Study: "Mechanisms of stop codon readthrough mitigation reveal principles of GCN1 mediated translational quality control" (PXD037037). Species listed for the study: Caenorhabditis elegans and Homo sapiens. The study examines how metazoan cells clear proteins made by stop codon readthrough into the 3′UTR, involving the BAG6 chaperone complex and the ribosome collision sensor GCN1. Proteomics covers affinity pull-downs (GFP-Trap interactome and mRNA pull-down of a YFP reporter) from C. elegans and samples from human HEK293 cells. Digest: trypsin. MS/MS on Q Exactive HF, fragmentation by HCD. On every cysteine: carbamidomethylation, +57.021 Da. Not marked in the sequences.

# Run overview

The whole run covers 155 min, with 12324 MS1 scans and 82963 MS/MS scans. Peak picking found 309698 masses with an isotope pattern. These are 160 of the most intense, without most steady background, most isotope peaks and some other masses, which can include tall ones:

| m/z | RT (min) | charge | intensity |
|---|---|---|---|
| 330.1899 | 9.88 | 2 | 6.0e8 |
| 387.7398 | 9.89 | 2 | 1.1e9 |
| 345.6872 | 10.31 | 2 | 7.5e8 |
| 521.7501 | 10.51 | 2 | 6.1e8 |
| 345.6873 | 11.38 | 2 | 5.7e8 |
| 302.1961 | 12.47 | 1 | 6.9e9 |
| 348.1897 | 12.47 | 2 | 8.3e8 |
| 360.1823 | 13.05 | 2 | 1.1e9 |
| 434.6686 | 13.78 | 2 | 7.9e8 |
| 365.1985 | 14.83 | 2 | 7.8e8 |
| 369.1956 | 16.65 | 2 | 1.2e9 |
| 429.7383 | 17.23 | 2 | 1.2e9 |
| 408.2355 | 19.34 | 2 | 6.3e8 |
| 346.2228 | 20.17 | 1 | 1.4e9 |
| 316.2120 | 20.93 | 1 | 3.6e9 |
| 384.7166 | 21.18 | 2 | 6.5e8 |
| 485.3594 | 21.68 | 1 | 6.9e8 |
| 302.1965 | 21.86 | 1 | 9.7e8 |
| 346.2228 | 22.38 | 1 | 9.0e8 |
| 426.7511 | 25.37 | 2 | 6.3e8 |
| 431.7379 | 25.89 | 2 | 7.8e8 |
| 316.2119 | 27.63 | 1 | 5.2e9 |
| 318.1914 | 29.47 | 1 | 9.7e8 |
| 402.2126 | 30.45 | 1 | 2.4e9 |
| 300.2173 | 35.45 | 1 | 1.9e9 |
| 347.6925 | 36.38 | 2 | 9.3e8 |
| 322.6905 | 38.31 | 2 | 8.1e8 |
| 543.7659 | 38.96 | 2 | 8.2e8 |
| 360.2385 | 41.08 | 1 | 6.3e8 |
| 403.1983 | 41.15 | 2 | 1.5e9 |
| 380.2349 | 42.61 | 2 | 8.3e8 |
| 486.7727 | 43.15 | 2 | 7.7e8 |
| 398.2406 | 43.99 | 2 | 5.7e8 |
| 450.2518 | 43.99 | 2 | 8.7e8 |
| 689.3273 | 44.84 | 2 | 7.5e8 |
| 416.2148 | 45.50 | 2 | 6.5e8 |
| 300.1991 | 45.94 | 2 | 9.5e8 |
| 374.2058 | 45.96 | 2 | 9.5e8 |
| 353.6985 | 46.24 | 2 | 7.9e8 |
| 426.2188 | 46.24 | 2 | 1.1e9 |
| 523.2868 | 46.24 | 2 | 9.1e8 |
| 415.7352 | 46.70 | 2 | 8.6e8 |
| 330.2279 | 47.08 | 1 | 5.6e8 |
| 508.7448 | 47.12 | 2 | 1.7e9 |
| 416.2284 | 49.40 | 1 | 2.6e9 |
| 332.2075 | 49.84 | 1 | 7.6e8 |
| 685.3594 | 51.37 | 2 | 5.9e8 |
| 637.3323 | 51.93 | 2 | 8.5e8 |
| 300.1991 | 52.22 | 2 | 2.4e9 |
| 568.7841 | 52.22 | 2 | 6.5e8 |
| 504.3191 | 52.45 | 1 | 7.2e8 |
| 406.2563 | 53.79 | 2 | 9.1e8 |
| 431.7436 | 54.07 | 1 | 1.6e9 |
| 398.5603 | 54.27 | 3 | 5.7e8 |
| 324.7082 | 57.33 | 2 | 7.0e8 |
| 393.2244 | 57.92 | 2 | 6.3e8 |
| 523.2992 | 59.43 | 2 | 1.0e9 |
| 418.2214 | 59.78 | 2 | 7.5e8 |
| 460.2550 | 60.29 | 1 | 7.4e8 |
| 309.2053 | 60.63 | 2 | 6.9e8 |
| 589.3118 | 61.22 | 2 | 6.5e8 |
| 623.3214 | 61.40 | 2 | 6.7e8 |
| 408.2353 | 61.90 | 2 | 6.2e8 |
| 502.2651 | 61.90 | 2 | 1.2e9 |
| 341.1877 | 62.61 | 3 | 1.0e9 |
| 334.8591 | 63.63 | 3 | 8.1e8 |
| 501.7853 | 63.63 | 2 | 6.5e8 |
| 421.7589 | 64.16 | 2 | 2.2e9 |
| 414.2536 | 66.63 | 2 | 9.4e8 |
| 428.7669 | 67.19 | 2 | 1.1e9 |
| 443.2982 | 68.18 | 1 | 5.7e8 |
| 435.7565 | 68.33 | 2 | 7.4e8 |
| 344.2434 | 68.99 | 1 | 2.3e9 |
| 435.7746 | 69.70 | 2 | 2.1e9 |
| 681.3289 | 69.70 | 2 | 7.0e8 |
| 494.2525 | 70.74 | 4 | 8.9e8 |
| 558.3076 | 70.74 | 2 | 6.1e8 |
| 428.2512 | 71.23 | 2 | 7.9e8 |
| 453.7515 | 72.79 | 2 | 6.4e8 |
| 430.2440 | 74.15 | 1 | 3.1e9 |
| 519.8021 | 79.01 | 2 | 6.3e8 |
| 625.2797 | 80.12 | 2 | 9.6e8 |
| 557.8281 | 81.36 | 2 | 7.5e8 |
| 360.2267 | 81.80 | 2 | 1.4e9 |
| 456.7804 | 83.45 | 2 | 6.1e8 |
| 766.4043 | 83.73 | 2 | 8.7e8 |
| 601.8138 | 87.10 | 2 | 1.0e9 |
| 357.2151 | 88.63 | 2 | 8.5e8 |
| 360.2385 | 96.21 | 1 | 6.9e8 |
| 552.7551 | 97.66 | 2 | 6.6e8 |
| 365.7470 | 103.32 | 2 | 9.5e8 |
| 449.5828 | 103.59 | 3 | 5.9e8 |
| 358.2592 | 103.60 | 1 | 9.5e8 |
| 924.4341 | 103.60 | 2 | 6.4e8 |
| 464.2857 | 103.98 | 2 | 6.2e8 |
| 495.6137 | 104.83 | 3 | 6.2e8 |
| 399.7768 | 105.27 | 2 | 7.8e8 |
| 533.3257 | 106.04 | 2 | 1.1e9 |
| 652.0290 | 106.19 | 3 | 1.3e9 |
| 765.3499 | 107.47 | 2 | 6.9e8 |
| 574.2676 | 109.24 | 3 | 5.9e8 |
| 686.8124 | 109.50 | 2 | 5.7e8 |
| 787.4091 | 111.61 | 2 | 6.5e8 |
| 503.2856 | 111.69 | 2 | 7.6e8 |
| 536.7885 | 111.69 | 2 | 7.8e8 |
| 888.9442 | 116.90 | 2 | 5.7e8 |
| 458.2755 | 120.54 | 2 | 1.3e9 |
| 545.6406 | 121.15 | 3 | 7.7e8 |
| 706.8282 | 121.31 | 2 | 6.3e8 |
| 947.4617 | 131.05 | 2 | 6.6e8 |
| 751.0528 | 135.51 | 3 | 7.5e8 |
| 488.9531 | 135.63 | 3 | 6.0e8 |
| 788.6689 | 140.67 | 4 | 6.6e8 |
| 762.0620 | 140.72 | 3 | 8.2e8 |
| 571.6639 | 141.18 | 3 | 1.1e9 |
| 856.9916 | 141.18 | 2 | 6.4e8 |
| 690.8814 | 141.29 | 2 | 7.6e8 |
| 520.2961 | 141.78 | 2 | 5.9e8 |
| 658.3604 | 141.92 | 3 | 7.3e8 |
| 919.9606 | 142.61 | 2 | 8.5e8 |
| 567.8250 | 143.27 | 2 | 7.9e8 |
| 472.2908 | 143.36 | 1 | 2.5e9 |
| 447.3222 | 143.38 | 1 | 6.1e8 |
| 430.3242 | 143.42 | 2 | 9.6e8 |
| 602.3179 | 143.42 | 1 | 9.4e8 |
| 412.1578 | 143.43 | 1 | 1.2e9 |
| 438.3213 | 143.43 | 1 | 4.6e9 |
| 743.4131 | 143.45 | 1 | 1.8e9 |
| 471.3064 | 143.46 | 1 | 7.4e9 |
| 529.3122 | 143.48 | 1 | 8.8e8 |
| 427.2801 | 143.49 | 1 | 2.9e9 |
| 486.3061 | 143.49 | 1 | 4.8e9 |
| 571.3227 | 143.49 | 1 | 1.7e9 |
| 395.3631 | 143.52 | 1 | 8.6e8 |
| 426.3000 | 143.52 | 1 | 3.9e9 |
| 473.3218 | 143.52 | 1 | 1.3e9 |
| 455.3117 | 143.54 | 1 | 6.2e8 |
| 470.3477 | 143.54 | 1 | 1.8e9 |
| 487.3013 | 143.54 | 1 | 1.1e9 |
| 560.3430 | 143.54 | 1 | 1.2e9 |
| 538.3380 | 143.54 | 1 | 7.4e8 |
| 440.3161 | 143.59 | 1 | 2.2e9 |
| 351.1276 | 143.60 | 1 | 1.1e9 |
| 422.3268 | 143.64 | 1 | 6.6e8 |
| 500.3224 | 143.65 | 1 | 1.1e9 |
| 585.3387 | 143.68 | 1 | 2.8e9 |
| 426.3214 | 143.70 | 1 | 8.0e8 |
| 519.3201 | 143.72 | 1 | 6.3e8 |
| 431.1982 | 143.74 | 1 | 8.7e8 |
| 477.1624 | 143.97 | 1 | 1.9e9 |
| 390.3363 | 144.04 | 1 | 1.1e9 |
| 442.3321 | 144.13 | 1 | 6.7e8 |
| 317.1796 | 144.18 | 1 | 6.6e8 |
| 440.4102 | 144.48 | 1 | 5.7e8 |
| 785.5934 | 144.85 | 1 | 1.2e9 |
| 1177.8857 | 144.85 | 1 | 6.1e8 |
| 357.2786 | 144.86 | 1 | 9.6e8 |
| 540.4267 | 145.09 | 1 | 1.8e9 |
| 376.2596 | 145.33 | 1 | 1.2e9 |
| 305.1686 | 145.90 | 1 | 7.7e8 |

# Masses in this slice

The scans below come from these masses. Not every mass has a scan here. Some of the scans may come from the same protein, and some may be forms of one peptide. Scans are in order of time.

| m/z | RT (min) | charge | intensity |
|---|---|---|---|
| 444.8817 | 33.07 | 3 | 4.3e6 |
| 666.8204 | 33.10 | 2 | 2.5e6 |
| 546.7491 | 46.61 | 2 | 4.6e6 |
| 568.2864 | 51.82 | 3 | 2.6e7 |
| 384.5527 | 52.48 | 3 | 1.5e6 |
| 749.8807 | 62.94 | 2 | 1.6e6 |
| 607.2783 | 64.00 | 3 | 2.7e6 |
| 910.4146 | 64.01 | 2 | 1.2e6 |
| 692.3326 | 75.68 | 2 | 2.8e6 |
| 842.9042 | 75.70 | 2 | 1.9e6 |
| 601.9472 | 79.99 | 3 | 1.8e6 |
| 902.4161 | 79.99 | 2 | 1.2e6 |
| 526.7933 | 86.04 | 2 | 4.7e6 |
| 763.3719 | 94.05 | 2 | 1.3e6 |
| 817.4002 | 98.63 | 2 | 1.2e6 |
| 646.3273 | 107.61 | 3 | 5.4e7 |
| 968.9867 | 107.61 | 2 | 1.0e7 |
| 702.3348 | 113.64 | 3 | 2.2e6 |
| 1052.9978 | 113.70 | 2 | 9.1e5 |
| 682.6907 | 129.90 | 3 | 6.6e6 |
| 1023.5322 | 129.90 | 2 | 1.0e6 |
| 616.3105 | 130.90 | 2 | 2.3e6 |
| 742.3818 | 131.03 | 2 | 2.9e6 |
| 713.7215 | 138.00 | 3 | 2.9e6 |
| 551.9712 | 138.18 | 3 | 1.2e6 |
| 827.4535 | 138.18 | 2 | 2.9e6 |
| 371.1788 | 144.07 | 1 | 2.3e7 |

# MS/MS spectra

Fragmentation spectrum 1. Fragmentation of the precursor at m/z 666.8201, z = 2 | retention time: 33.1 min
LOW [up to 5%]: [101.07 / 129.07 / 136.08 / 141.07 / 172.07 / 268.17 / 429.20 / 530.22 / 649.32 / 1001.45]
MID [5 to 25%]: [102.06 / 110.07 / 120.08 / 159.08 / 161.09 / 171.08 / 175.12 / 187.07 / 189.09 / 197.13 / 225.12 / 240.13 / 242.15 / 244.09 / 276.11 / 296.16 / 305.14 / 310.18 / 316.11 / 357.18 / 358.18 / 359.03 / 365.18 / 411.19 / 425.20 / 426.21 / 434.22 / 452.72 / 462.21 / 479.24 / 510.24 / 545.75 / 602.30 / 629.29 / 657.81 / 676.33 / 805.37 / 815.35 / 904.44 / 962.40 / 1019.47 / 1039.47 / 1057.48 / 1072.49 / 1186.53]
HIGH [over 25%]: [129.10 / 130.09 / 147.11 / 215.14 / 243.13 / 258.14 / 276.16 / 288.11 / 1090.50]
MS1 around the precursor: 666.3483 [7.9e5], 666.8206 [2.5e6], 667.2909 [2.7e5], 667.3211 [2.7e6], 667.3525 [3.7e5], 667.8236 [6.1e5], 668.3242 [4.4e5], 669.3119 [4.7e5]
Candidate sequences: {"ELADVEREDEK": "near certain"}
Protein: Structural maintenance of chromosomes protein 3 (smc-3, B2FDA8)
Matched peaks: 102.06 -> a1, 129.10 -> y1-H2O, 130.09 -> y1-NH3, 147.11 -> y1, 159.08 -> int(AD-CO), 187.07 -> int(AD), 215.14 -> a2, 225.12 -> b2-H2O, 243.13 -> b2, 258.14 -> y2-H2O, 276.16 -> y2, 296.16 -> b3-H2O, 411.19 -> b4-H2O, 429.20 -> b4, 452.72 -> y7++, 510.24 -> y8++, 530.22 -> int(ERED), 545.75 -> y9++, 602.30 -> y10++, 657.81 -> precursor-H2O++, 676.33 -> y5, 805.37 -> y6, 904.44 -> y7, 1001.45 -> y8-H2O, 1019.47 -> y8, 1039.47 -> b9-H2O, 1057.48 -> b9, 1072.49 -> y9-H2O, 1090.50 -> y9, 1186.53 -> b10

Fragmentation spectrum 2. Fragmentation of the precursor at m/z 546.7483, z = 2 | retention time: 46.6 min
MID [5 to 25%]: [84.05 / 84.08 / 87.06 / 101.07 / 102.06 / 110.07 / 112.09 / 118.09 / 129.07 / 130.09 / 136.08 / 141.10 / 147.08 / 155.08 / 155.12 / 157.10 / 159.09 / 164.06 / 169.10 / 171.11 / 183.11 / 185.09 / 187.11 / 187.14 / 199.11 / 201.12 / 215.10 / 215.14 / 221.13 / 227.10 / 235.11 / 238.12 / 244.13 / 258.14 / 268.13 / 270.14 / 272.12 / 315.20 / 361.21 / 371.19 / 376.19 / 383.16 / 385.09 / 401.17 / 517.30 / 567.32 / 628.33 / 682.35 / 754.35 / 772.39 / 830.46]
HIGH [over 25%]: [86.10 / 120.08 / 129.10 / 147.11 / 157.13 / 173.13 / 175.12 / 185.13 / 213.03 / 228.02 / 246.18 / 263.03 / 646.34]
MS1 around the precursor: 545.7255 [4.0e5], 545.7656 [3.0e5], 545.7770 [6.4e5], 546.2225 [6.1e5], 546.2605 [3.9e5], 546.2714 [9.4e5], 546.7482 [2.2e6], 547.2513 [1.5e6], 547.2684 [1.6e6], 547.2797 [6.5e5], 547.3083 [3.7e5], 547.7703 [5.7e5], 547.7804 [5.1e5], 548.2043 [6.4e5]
Candidate sequences: unassigned

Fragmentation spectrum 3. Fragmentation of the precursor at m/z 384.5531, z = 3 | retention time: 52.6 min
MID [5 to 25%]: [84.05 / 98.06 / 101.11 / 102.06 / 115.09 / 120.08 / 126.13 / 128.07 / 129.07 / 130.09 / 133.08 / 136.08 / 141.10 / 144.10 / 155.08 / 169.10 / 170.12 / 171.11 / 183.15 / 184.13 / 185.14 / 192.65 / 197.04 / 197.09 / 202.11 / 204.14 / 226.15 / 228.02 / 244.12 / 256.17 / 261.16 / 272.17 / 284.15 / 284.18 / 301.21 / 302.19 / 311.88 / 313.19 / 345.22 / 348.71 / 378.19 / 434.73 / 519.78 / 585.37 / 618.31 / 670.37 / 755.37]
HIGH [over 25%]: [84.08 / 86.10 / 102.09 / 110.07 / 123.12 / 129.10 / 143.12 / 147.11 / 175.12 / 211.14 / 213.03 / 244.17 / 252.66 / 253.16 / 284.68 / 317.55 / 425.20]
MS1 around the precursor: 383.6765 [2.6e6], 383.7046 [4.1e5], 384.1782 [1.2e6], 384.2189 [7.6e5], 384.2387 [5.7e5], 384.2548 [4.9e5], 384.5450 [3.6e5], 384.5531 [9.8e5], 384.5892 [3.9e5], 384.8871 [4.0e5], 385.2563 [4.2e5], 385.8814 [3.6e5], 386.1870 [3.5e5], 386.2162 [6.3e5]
Candidate sequences: {"LGLLHESTGPK": "near certain"}
Protein: Structural maintenance of chromosomes protein 3 (smc-3, B2FDA8)
Matched peaks: 84.05 -> imm. E-H2O, 84.08 -> imm. K-NH3, 86.10 -> imm. L/I, 101.11 -> imm. K, 102.06 -> imm. E, 110.07 -> imm. H, 129.10 -> y1-H2O, 130.09 -> y1-NH3, 143.12 -> a2, 147.11 -> y1, 171.11 -> b2, 226.15 -> y2-H2O, 244.17 -> y2, 378.19 -> y7++, 434.73 -> y8++, 519.78 -> y10++, 618.31 -> y6, 755.37 -> y7

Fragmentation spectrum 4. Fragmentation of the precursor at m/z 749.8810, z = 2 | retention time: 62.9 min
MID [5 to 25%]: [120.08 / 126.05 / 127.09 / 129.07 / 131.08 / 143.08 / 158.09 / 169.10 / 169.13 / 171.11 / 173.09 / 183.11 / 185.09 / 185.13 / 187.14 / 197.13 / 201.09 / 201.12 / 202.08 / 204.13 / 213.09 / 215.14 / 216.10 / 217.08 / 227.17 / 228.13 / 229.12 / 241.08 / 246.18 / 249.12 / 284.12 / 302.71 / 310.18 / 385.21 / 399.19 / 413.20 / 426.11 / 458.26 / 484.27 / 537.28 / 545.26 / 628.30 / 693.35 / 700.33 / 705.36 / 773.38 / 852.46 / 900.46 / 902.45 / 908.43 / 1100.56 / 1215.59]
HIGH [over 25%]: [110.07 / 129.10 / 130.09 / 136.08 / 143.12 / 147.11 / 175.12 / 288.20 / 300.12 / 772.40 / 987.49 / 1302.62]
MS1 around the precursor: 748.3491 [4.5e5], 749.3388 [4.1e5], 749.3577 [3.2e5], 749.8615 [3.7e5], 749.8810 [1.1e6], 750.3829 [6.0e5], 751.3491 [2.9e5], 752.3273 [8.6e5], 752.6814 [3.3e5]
Candidate sequences: {"VPSDISQPQSGDLR": "near certain"}
Protein: Uncharacterized protein ZK688.5 (ZK688.5, P34675)
Matched peaks: 158.09 -> y1-NH3, 169.13 -> a2, 175.12 -> y1, 197.13 -> b2, 288.20 -> y2, 300.12 -> int(PSD), 399.19 -> b4, 413.20 -> int(PSDI), 700.33 -> y13++, 772.40 -> y7, 900.46 -> y8, 987.49 -> y9, 1100.56 -> y10, 1215.59 -> y11, 1302.62 -> y12

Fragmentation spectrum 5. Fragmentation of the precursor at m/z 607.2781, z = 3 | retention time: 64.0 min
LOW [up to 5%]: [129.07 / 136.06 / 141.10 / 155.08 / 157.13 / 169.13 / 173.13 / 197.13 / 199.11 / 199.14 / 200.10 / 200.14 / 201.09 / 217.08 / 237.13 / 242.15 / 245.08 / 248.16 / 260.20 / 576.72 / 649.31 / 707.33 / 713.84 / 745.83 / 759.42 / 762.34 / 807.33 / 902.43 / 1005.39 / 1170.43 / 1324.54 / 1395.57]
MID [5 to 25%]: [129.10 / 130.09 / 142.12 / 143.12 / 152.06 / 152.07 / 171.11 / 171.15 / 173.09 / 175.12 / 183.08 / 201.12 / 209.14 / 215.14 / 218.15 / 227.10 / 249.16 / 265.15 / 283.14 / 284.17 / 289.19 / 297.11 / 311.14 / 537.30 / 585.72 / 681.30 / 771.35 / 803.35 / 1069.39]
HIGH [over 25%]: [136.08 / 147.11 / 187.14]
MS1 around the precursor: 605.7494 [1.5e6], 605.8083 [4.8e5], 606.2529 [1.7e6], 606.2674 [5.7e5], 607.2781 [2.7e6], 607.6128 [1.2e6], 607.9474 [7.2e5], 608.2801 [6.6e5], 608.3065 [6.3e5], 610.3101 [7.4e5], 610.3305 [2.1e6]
Candidate sequences: {"TIDENRYEM(+15.99)DTFAAK": "near certain"}
Protein: Structural maintenance of chromosomes protein 3 (smc-3, B2FDA8)
Matched peaks: 129.10 -> y1-H2O, 130.09 -> y1-NH3, 136.08 -> imm. Y, 147.11 -> y1, 187.14 -> a2, 197.13 -> b2-H2O, 200.14 -> y2-H2O, 201.12 -> y2-NH3, 215.14 -> b2, 217.08 -> int(DT), 218.15 -> y2, 245.08 -> int(DE), 289.19 -> y3, 537.30 -> y5, 713.84 -> y12-CH4SO++, 745.83 -> y12++, 771.35 -> y13-CH4SO++, 803.35 -> y13++

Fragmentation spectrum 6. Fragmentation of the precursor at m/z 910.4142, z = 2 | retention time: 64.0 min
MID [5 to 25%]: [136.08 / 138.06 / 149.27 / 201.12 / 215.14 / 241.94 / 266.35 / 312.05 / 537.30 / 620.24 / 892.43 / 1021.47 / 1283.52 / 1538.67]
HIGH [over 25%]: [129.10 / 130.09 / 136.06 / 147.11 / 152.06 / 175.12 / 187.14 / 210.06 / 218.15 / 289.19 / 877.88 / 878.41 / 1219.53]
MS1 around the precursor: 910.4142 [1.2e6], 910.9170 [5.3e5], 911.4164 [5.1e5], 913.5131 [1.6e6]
The same neutral mass as scan 5, at another charge and at about the same time. The peaks in common include that scan's b2, y1, y2, y3 and y5.
Candidate sequences: {"TIDENRYEM(+15.99)DTFAAK": "near certain"}
Protein: Structural maintenance of chromosomes protein 3 (smc-3, B2FDA8)
Matched peaks: 129.10 -> y1-H2O, 130.09 -> y1-NH3, 136.08 -> imm. Y, 147.11 -> y1, 187.14 -> a2, 201.12 -> y2-NH3, 215.14 -> b2, 218.15 -> y2, 289.19 -> y3, 537.30 -> y5, 878.41 -> precursor-CH4SO++, 892.43 -> b7, 1021.47 -> b8, 1219.53 -> b10-CH4SO, 1283.52 -> b10

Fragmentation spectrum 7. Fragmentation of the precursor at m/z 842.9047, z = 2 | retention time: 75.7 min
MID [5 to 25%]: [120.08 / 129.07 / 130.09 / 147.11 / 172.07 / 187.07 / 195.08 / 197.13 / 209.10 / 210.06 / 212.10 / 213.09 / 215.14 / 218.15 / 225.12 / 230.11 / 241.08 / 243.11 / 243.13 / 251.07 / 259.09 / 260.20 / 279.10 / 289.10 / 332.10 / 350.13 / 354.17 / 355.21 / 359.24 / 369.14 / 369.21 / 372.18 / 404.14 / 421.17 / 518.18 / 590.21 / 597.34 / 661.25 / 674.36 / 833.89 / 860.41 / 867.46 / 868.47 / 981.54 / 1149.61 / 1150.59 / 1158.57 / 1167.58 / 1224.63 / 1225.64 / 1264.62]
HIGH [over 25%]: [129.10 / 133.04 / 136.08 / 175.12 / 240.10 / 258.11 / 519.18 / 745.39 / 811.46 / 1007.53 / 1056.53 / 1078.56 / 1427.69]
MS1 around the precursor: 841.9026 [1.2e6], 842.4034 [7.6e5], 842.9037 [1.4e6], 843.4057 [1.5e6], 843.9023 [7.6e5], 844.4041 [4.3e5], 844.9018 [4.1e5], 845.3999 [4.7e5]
Candidate sequences: {"QEYDAAYVAQQTAAR": "near certain"}
Protein: Structural maintenance of chromosomes protein 3 (smc-3, B2FDA8)
Matched peaks: 136.08 -> imm. Y, 175.12 -> y1, 187.07 -> int(DA), 230.11 -> a2, 240.10 -> b2-H2O, 241.08 -> b2-NH3, 258.11 -> b2, 279.10 -> int(YD), 350.13 -> int(YDA), 404.14 -> b3-NH3, 421.17 -> b3, 518.18 -> b4-H2O, 519.18 -> b4-NH3, 590.21 -> b5-NH3, 674.36 -> y6, 745.39 -> y7, 833.89 -> precursor-H2O++, 1007.53 -> y9, 1078.56 -> y10, 1149.61 -> y11, 1264.62 -> y12, 1427.69 -> y13
Probable co-eluting peptide: GNCQGGEIGNVLEHAK/2 at m/z 841.90, with 147.11 -> y1, 172.07 -> b2, 218.15 -> y2, 332.10 -> b3, 355.21 -> y3, 597.34 -> y5, 867.46 -> y8

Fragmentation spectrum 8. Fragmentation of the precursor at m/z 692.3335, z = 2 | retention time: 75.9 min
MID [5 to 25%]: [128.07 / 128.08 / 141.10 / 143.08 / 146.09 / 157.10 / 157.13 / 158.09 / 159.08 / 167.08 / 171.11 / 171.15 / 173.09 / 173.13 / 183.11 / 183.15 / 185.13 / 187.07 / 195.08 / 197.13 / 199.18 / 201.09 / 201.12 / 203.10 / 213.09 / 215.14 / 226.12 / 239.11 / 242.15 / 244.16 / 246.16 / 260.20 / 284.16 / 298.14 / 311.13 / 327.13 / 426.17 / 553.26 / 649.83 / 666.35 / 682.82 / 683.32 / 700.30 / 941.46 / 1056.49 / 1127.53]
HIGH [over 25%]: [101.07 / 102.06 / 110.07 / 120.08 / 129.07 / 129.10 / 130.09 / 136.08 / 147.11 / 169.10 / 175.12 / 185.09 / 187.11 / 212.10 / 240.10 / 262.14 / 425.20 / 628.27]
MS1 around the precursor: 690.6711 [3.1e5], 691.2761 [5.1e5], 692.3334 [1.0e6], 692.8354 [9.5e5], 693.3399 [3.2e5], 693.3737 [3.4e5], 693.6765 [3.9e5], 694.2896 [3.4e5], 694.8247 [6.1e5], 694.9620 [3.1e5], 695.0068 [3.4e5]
Candidate sequences: {"QQADFQLQYDK": "near certain"}
Protein: Structural maintenance of chromosomes protein 3 (smc-3, B2FDA8)
Matched peaks: 101.07 -> a1, 120.08 -> imm. F, 129.10 -> y1-H2O, 130.09 -> y1-NH3, 136.08 -> imm. Y, 147.11 -> y1, 239.11 -> b2-H2O, 240.10 -> b2-NH3, 262.14 -> y2, 311.13 -> b3-NH3, 425.20 -> y3, 426.17 -> b4-NH3, 553.26 -> y4, 666.35 -> y5, 683.32 -> precursor-H2O++, 700.30 -> b6-H2O, 941.46 -> y7, 1056.49 -> y8, 1127.53 -> y9

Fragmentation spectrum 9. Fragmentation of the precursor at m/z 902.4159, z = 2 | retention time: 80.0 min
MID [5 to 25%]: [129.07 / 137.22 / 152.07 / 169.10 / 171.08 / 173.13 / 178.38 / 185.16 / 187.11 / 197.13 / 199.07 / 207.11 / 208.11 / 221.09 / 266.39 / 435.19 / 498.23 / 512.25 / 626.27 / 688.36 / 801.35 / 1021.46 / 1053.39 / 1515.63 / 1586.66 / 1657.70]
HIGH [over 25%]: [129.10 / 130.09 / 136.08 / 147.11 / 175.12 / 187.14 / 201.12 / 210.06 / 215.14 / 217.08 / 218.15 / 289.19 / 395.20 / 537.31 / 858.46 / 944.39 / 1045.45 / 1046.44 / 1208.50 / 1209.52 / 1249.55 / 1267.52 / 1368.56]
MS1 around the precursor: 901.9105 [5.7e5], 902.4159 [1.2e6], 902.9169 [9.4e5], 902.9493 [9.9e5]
Compared with scan 5, this peptide measures about 16.00 Da lighter. Recurring here: that scan's b2, y1, y2, y3 and y5.
Candidate sequences: {"TIDENRYEMDTFAAK": "near certain"}
Protein: Structural maintenance of chromosomes protein 3 (smc-3, B2FDA8)
Matched peaks: 129.10 -> y1-H2O, 130.09 -> y1-NH3, 136.08 -> imm. Y, 147.11 -> y1, 187.14 -> a2, 197.13 -> b2-H2O, 199.07 -> int(DT-H2O), 201.12 -> y2-NH3, 215.14 -> b2, 217.08 -> int(DT), 218.15 -> y2, 289.19 -> y3, 537.31 -> y5, 1021.46 -> b8, 1267.52 -> b10, 1368.56 -> b11, 1515.63 -> b12, 1586.66 -> b13, 1657.70 -> b14

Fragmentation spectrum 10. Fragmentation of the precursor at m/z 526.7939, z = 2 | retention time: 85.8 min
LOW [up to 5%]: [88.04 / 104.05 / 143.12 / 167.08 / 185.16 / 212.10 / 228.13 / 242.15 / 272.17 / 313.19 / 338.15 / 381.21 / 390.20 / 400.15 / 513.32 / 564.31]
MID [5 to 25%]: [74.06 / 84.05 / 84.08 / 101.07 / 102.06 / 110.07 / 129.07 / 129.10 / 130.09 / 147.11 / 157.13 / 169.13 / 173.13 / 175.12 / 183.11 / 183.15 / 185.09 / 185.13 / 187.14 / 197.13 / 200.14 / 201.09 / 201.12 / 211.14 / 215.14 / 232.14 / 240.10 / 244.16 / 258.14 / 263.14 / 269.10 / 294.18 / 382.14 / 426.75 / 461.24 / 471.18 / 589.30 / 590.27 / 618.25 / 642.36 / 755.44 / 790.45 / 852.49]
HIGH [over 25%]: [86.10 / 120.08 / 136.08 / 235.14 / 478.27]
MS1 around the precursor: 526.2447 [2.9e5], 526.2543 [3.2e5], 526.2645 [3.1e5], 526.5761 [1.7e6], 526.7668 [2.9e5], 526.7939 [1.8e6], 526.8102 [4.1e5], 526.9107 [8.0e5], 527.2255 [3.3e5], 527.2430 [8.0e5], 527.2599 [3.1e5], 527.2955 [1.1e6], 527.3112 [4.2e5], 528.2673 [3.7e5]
Candidate sequences: {"YVALQPSFK": "near certain"}
Protein: D-aspartate oxidase 3 (ddo-3, O01739)
Matched peaks: 84.05 -> imm. Q-NH3, 84.08 -> imm. K-NH3, 86.10 -> imm. L/I, 101.07 -> imm. Q, 120.08 -> imm. F, 129.10 -> y1-H2O, 130.09 -> y1-NH3, 136.08 -> imm. Y, 147.11 -> y1, 157.13 -> int(AL-CO), 167.08 -> int(PS-H2O), 185.09 -> int(PS), 185.13 -> int(AL), 235.14 -> a2, 242.15 -> int(LQ), 263.14 -> b2, 294.18 -> y2, 313.19 -> int(ALQ), 381.21 -> y3, 461.24 -> y4-NH3, 478.27 -> y4, 589.30 -> y5-NH3, 790.45 -> y7

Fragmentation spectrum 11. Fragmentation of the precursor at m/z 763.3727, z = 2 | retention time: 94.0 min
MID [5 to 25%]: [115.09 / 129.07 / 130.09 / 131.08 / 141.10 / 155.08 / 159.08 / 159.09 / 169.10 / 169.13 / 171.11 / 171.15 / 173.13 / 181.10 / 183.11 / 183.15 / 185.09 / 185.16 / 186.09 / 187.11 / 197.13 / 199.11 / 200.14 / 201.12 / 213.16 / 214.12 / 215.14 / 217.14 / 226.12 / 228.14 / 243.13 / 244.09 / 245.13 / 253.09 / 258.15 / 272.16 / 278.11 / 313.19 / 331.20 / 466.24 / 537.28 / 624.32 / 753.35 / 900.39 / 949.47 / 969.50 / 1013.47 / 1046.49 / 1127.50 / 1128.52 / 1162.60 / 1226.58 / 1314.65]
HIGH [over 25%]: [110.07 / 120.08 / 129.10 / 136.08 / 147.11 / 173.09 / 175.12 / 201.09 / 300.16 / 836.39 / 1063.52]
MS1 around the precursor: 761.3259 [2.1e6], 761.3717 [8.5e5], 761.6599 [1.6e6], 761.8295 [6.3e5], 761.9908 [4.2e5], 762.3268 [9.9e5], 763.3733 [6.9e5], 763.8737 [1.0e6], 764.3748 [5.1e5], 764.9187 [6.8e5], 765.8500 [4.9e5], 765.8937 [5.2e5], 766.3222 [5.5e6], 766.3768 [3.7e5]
Candidate sequences: {"AEVVNLM(+15.99)ESAGFSR": "near certain"}
Protein: Structural maintenance of chromosomes protein 3 (smc-3, B2FDA8)
Matched peaks: 120.08 -> imm. F, 173.09 -> a2, 175.12 -> y1, 201.09 -> b2, 272.16 -> a3, 300.16 -> b3, 313.19 -> int(VVN), 466.24 -> y4, 537.28 -> y5, 624.32 -> y6, 753.35 -> y7, 836.39 -> y8-CH4SO, 900.39 -> y8, 949.47 -> y9-CH4SO, 1013.47 -> y9, 1063.52 -> y10-CH4SO, 1226.58 -> y11

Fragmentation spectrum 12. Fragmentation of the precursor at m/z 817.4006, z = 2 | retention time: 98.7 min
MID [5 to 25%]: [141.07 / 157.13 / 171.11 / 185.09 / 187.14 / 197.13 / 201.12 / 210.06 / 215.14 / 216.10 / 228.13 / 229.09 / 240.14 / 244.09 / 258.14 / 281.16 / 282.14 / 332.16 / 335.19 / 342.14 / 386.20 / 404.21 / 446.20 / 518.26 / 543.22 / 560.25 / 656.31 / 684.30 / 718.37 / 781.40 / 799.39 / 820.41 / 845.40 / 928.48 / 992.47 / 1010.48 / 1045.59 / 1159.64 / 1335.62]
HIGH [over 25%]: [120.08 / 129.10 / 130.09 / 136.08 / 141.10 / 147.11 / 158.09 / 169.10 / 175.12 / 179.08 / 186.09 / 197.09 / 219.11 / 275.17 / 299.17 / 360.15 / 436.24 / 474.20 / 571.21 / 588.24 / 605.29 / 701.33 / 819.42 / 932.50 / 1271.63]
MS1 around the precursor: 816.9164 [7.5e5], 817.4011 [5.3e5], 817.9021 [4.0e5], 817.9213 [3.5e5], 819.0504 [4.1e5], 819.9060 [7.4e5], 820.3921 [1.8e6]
Candidate sequences: {"NAISQQFYM(+15.99)VTSTK": "near certain"}
Protein: Structural maintenance of chromosomes protein 3 (smc-3, B2FDA8)
Matched peaks: 120.08 -> imm. F, 129.10 -> y1-H2O, 130.09 -> y1-NH3, 136.08 -> imm. Y, 147.11 -> y1, 158.09 -> a2, 186.09 -> b2, 281.16 -> b3-H2O, 282.14 -> b3-NH3, 299.17 -> b3, 335.19 -> y3, 386.20 -> b4, 436.24 -> y4, 781.40 -> y7-CH4SO, 845.40 -> y7, 928.48 -> y8-CH4SO, 992.47 -> y8, 1335.62 -> y11

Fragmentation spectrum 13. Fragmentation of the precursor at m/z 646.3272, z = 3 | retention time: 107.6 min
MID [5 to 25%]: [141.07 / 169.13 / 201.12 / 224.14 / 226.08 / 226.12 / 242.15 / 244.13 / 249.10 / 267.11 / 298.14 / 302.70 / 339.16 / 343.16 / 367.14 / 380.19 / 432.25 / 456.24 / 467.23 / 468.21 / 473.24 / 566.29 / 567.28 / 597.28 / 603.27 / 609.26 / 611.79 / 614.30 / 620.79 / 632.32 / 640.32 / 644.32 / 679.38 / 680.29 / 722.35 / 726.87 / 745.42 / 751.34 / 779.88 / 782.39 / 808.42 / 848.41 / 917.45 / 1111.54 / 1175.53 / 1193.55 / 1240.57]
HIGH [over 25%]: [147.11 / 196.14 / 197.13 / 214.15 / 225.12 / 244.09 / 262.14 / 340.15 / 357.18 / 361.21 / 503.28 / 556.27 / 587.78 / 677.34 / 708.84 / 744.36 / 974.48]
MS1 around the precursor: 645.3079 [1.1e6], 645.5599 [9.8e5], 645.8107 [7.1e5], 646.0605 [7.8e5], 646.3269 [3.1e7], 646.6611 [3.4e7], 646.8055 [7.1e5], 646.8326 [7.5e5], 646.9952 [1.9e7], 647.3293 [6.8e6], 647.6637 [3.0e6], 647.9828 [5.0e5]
Candidate sequences: {"QLDQVLEHGGDIEAAVDK": "near certain"}
Protein: Saposin B-type domain-containing protein (spp-15, Q9BIC4)
Matched peaks: 147.11 -> y1, 214.15 -> a2, 224.14 -> b2-H2O, 225.12 -> b2-NH3, 242.15 -> b2, 244.09 -> int(DQ), 244.13 -> y2-H2O, 249.10 -> int(EH-H2O), 262.14 -> y2, 267.11 -> int(EH), 339.16 -> b3-H2O, 340.15 -> b3-NH3, 343.16 -> int(DQV), 357.18 -> b3, 361.21 -> y3, 367.14 -> int(HGGD), 380.19 -> int(LEH), 432.25 -> y4, 456.24 -> int(LDQV), 467.23 -> b4-H2O, 468.21 -> b4-NH3, 473.24 -> b8-H2O++, 503.28 -> y5, 556.27 -> y11++, 566.29 -> b5-H2O, 587.78 -> b11-H2O++, 611.79 -> y12-H2O++, 620.79 -> y12++, 632.32 -> y6, 640.32 -> precursor-H2O+++, 644.32 -> b12-H2O++, 677.34 -> y13++, 679.38 -> b6-H2O, 708.84 -> b13-H2O++, 726.87 -> y14++, 744.36 -> b14-H2O++, 779.88 -> b15-H2O++, 782.39 -> y15-NH3++, 808.42 -> b7-H2O, 848.41 -> y16++, 917.45 -> y9, 974.48 -> y10, 1111.54 -> y11, 1175.53 -> b11-NH3

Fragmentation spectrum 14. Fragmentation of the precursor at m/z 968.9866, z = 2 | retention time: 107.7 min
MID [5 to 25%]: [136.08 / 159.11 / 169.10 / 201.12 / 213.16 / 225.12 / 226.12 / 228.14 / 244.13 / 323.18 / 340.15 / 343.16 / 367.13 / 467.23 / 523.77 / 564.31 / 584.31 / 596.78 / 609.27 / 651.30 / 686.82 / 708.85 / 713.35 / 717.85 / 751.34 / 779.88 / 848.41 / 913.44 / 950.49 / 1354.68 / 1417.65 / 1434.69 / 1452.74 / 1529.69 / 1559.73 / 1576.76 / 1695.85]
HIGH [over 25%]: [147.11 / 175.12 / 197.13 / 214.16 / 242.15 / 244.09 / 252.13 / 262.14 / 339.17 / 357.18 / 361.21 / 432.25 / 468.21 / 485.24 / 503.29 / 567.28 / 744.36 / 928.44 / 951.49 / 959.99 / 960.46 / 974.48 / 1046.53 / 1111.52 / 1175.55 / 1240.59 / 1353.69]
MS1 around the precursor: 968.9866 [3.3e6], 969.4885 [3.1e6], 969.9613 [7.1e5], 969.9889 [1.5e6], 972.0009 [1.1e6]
Same neutral mass as scan 13, in a different charge state and at about the same time. The peaks in common include that scan's b3, y1, y2, y3, y4, y5, y10 and y16++.
Candidate sequences: {"QLDQVLEHGGDIEAAVDK": "near certain"}
Protein: Saposin B-type domain-containing protein (spp-15, Q9BIC4)
Matched peaks: 147.11 -> y1, 213.16 -> int(VL), 214.16 -> a2, 225.12 -> b2-NH3, 228.14 -> int(QV), 242.15 -> b2, 244.09 -> int(DQ), 244.13 -> y2-H2O, 262.14 -> y2, 339.17 -> b3-H2O, 340.15 -> b3-NH3, 343.16 -> int(DQV), 357.18 -> b3, 361.21 -> y3, 367.13 -> int(HGGD), 432.25 -> y4, 467.23 -> b4-H2O, 468.21 -> b4-NH3, 485.24 -> b4, 503.29 -> y5, 567.28 -> b5-NH3, 584.31 -> b5, 596.78 -> b11++, 708.85 -> b13-H2O++, 717.85 -> b13++, 744.36 -> b14-H2O++, 779.88 -> b15-H2O++, 848.41 -> y16++, 959.99 -> precursor-H2O++, 960.46 -> precursor-NH3++, 974.48 -> y10, 1175.55 -> b11-NH3, 1240.59 -> y12, 1353.69 -> y13, 1417.65 -> b13-NH3, 1434.69 -> b13, 1452.74 -> y14, 1559.73 -> b15-NH3, 1576.76 -> b15, 1695.85 -> y16

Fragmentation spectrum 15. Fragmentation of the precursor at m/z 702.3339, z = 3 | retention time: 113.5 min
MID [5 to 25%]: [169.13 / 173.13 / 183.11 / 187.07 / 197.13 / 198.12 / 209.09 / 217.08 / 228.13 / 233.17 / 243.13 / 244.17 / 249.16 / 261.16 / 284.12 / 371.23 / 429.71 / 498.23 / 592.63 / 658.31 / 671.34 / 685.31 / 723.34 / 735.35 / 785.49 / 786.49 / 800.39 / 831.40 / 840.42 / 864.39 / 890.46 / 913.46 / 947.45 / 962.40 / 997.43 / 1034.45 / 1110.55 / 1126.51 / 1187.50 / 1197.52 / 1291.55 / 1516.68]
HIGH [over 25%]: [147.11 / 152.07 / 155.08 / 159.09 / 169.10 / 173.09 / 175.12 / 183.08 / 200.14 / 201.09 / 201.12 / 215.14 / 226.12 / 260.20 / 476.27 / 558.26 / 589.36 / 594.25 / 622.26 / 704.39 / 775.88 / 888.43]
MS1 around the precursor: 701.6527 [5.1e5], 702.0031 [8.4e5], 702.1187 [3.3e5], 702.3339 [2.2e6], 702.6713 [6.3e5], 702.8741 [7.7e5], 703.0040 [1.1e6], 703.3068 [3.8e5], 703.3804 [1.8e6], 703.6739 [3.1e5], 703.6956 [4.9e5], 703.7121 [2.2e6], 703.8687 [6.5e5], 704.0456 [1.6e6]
Candidate sequences: {"EAEPQPRDEYWDLSELK": "near certain"}
Protein: Phosphoglucomutase-2 (pgm-2, O45934)
Matched peaks: 147.11 -> y1, 159.09 -> imm. W, 173.09 -> a2, 173.13 -> int(LS-CO), 183.08 -> b2-H2O, 183.11 -> int(LS-H2O), 198.12 -> int(PQ-CO), 201.09 -> b2, 201.12 -> int(LS), 215.14 -> int(EL-CO), 217.08 -> int(SE), 226.12 -> int(PQ), 243.13 -> int(EL), 260.20 -> y2, 371.23 -> y3-H2O, 476.27 -> y4, 498.23 -> int(PRDE), 589.36 -> y5, 592.63 -> y14+++, 704.39 -> y6, 723.34 -> int(PQPRDE), 775.88 -> y12++, 831.40 -> y13-NH3++, 888.43 -> y14++, 890.46 -> y7, 1034.45 -> b9-H2O, 1197.52 -> b10-H2O

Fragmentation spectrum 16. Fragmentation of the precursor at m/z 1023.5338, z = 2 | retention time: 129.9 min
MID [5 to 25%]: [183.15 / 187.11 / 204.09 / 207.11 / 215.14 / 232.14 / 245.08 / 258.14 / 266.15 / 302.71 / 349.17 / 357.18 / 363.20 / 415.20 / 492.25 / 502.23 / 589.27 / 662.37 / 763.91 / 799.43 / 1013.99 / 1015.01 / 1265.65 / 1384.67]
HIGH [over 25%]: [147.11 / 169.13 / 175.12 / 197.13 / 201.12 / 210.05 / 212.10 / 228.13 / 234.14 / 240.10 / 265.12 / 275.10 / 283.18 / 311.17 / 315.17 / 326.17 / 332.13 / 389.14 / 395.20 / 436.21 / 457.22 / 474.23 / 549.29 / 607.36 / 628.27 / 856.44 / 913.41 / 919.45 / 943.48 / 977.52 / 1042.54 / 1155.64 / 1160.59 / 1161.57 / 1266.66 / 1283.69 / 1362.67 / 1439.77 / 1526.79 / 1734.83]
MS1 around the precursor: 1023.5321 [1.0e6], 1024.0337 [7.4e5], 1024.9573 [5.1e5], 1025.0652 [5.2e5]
Candidate sequences: {"EYGGLSGVQLVSGHILSDSK": "near certain"}
Protein: D-aspartate oxidase 3 (ddo-3, O01739)
Matched peaks: 147.11 -> y1, 187.11 -> int(VS), 201.12 -> int(LS), 228.13 -> int(VQ), 234.14 -> y2, 258.14 -> int(GLS), 265.12 -> a2, 275.10 -> b2-H2O, 315.17 -> int(GGLS), 332.13 -> b3-H2O, 349.17 -> y3, 389.14 -> b4-H2O, 395.20 -> int(SGHI), 436.21 -> y4, 502.23 -> b5-H2O, 549.29 -> y5, 662.37 -> y6, 763.91 -> y15++, 799.43 -> y7, 856.44 -> y8, 943.48 -> y9, 1015.01 -> precursor-NH3++, 1042.54 -> y10, 1155.64 -> y11, 1266.66 -> y12-NH3, 1283.69 -> y12, 1384.67 -> b14, 1439.77 -> y14, 1526.79 -> y15

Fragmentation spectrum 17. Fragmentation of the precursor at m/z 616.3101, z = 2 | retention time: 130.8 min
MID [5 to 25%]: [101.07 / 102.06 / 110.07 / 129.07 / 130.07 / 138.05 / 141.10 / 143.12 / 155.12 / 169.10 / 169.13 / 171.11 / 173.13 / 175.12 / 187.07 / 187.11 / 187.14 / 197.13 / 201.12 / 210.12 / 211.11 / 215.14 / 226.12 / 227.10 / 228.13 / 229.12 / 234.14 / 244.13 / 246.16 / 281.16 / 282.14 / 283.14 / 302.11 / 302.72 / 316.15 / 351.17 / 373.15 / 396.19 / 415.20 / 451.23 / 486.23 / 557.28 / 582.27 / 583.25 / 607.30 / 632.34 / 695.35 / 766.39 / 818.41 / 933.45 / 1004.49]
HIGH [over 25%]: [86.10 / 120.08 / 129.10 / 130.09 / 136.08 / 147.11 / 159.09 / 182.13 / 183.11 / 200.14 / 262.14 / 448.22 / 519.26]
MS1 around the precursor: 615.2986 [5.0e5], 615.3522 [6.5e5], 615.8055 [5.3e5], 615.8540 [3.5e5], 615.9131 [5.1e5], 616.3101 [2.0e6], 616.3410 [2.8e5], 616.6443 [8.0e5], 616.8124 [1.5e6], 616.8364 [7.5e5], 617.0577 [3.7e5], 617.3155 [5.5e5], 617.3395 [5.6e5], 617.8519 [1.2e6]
Candidate sequences: {"QVADWLAWDK": "near certain"}
Protein: Phosphoglucomutase-2 (pgm-2, O45934)
Matched peaks: 86.10 -> imm. L/I, 101.07 -> a1, 129.10 -> y1-H2O, 130.09 -> y1-NH3, 143.12 -> int(VA-CO), 147.11 -> y1, 159.09 -> imm. W, 171.11 -> int(VA), 187.07 -> int(AD), 200.14 -> a2, 210.12 -> b2-H2O, 211.11 -> b2-NH3, 228.13 -> b2, 244.13 -> y2-H2O, 262.14 -> y2, 281.16 -> b3-H2O, 282.14 -> b3-NH3, 302.11 -> int(DW), 373.15 -> int(ADW), 396.19 -> b4-H2O, 415.20 -> int(DWL), 448.22 -> y3, 486.23 -> int(ADWL), 519.26 -> y4, 582.27 -> b5-H2O, 583.25 -> b5-NH3, 607.30 -> precursor-H2O++, 632.34 -> y5, 695.35 -> b6-H2O, 766.39 -> b7-H2O, 818.41 -> y6, 933.45 -> y7, 1004.49 -> y8

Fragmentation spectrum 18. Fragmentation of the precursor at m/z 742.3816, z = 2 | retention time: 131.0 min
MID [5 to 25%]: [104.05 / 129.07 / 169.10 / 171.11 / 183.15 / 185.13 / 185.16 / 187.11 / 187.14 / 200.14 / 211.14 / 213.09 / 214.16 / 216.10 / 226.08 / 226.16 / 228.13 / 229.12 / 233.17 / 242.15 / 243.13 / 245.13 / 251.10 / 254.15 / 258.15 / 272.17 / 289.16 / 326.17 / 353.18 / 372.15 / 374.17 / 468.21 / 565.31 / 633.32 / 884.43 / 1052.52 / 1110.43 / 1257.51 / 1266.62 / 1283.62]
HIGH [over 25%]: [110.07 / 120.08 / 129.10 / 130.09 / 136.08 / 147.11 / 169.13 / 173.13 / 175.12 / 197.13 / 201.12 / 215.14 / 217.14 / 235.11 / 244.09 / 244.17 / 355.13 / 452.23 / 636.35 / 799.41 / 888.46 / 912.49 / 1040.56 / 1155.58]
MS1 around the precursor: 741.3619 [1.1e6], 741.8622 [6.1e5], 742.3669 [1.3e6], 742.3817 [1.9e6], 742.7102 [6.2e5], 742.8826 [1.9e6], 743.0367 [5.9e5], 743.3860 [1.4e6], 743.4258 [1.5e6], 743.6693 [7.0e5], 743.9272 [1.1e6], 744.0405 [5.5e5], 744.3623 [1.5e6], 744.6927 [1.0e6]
Candidate sequences: {"SLQDQLYALYNR": "near certain"}
Protein: Phosphoglucomutase-2 (pgm-2, O45934)
Matched peaks: 136.08 -> imm. Y, 173.13 -> a2, 175.12 -> y1, 201.12 -> b2, 289.16 -> y2, 372.15 -> int(QDQ), 452.23 -> y3, 565.31 -> y4, 633.32 -> y10-H2O++, 636.35 -> y5, 799.41 -> y6, 912.49 -> y7, 1040.56 -> y8, 1155.58 -> y9, 1266.62 -> y10-NH3

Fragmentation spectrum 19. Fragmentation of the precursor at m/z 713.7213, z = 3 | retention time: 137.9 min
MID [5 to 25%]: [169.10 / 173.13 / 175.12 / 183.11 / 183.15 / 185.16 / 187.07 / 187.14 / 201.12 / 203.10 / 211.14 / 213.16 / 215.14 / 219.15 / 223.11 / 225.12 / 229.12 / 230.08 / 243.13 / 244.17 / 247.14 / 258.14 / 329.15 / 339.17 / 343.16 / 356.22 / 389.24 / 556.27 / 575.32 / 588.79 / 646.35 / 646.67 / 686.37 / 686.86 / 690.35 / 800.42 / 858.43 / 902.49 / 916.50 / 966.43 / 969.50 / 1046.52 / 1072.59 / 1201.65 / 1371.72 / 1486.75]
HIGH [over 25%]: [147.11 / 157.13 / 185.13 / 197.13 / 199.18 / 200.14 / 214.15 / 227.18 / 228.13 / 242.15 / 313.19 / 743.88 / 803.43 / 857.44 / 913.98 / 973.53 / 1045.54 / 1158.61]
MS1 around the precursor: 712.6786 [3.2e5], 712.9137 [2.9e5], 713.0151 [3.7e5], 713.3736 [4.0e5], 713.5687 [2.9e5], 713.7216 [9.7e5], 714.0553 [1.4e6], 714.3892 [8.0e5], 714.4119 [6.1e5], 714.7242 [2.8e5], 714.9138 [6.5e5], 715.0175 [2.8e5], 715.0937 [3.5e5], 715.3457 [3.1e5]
Candidate sequences: {"ALQINIDNVLEQQRDLEK": "near certain"}
Protein: Structural maintenance of chromosomes protein 3 (smc-3, B2FDA8)
Matched peaks: 147.11 -> y1, 157.13 -> a2, 185.13 -> b2, 258.14 -> y2-H2O, 313.19 -> b3, 329.15 -> int(DNV), 343.16 -> int(NID), 389.24 -> y3, 686.37 -> y11++, 743.88 -> y12++, 800.42 -> y13++, 857.44 -> y14++, 913.98 -> y15++, 916.50 -> y7, 969.50 -> y16-NH3++, 1045.54 -> y8, 1158.61 -> y9, 1371.72 -> y11, 1486.75 -> y12

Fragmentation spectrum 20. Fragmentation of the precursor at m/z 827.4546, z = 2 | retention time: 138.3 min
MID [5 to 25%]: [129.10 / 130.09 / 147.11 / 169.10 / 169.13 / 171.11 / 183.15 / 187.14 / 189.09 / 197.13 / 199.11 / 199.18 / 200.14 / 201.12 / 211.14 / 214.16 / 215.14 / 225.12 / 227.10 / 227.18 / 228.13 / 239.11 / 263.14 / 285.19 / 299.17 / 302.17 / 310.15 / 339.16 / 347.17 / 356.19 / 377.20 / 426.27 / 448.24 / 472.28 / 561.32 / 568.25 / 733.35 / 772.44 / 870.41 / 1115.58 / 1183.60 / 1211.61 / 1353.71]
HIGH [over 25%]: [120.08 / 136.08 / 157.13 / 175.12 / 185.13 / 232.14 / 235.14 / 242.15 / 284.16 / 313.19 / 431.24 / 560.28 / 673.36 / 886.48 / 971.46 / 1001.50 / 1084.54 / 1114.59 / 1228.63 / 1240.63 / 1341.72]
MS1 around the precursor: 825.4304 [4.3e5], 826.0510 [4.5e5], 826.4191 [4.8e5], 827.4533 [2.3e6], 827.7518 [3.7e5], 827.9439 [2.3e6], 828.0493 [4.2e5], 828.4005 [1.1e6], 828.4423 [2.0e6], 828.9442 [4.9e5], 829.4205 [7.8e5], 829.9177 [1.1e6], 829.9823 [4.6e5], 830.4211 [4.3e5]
Relative to scan 19, this peptide measures about 485.25 Da lighter. Shared peaks include that scan's b2 and b3. Shifted by that mass: scan 19's y8 to 560.28 (y4 here), y9 to 673.36 (y5 here), y11 to 886.48 (y7 here), y12 to 1001.50 (y8 here).
Candidate sequences: {"ALQINIDNVLEQQR": "near certain"}
Protein: Structural maintenance of chromosomes protein 3 (smc-3, B2FDA8)
Matched peaks: 157.13 -> a2, 175.12 -> y1, 185.13 -> b2, 200.14 -> int(IN-CO), 214.16 -> int(LQ-CO), 228.13 -> int(IN), 242.15 -> int(LQ), 285.19 -> a3, 313.19 -> b3, 356.19 -> int(QIN), 426.27 -> b4, 431.24 -> y3, 560.28 -> y4, 673.36 -> y5, 772.44 -> y6, 886.48 -> y7, 1001.50 -> y8, 1114.59 -> y9, 1211.61 -> y10-NH3, 1228.63 -> y10, 1341.72 -> y11

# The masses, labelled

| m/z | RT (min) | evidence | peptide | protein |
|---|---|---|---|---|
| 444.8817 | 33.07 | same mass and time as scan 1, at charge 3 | ELADVEREDEK | smc-3 |
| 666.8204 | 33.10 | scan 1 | ELADVEREDEK | smc-3 |
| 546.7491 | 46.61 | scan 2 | not assigned | - |
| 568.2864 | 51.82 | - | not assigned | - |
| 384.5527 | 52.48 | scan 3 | LGLLHESTGPK | smc-3 |
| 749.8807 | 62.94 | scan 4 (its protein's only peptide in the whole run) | VPSDISQPQSGDLR | ZK688.5 (rests on one peptide) |
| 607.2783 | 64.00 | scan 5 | TIDENRYEM(+15.99)DTFAAK | smc-3 |
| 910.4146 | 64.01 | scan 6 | TIDENRYEM(+15.99)DTFAAK | smc-3 |
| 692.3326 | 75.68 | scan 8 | QQADFQLQYDK | smc-3 |
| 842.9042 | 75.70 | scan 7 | QEYDAAYVAQQTAAR | smc-3 |
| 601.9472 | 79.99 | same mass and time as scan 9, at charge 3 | TIDENRYEMDTFAAK | smc-3 |
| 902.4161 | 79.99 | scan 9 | TIDENRYEMDTFAAK | smc-3 |
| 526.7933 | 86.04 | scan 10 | YVALQPSFK | ddo-3 |
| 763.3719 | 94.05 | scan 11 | AEVVNLM(+15.99)ESAGFSR | smc-3 |
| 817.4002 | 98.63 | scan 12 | NAISQQFYM(+15.99)VTSTK | smc-3 |
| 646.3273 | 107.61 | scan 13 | QLDQVLEHGGDIEAAVDK | spp-15 |
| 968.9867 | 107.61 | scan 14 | QLDQVLEHGGDIEAAVDK | spp-15 |
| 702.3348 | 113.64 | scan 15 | EAEPQPRDEYWDLSELK | pgm-2 |
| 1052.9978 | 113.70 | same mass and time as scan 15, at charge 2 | EAEPQPRDEYWDLSELK | pgm-2 |
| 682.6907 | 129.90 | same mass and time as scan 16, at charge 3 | EYGGLSGVQLVSGHILSDSK | ddo-3 |
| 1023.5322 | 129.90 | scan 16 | EYGGLSGVQLVSGHILSDSK | ddo-3 |
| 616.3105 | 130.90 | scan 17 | QVADWLAWDK | pgm-2 |
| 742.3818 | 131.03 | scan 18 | SLQDQLYALYNR | pgm-2 |
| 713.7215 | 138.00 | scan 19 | ALQINIDNVLEQQRDLEK | smc-3 |
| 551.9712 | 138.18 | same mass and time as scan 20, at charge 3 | ALQINIDNVLEQQR | smc-3 |
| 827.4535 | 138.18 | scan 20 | ALQINIDNVLEQQR | smc-3 |
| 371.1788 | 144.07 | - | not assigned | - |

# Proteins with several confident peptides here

- Scans 1, 3, 5, 6, 7, 8, 9, 11, 12, 19 and 20: 9 peptides of Structural maintenance of chromosomes protein 3 (smc-3, B2FDA8). These scans cover residues 62-72, 120-133, 420-430, 441-455, 461-475, 744-757 and 900-928 of its 1261 residues.
- Scans 10 and 16: 2 peptides of D-aspartate oxidase 3 (ddo-3, O01739). These scans cover residues 96-115 and 284-292 of its 383 residues.
- Scans 15, 17 and 18: 3 peptides of Phosphoglucomutase-2 (pgm-2, O45934). These scans cover residues 11-20, 183-199 and 445-456 of its 595 residues.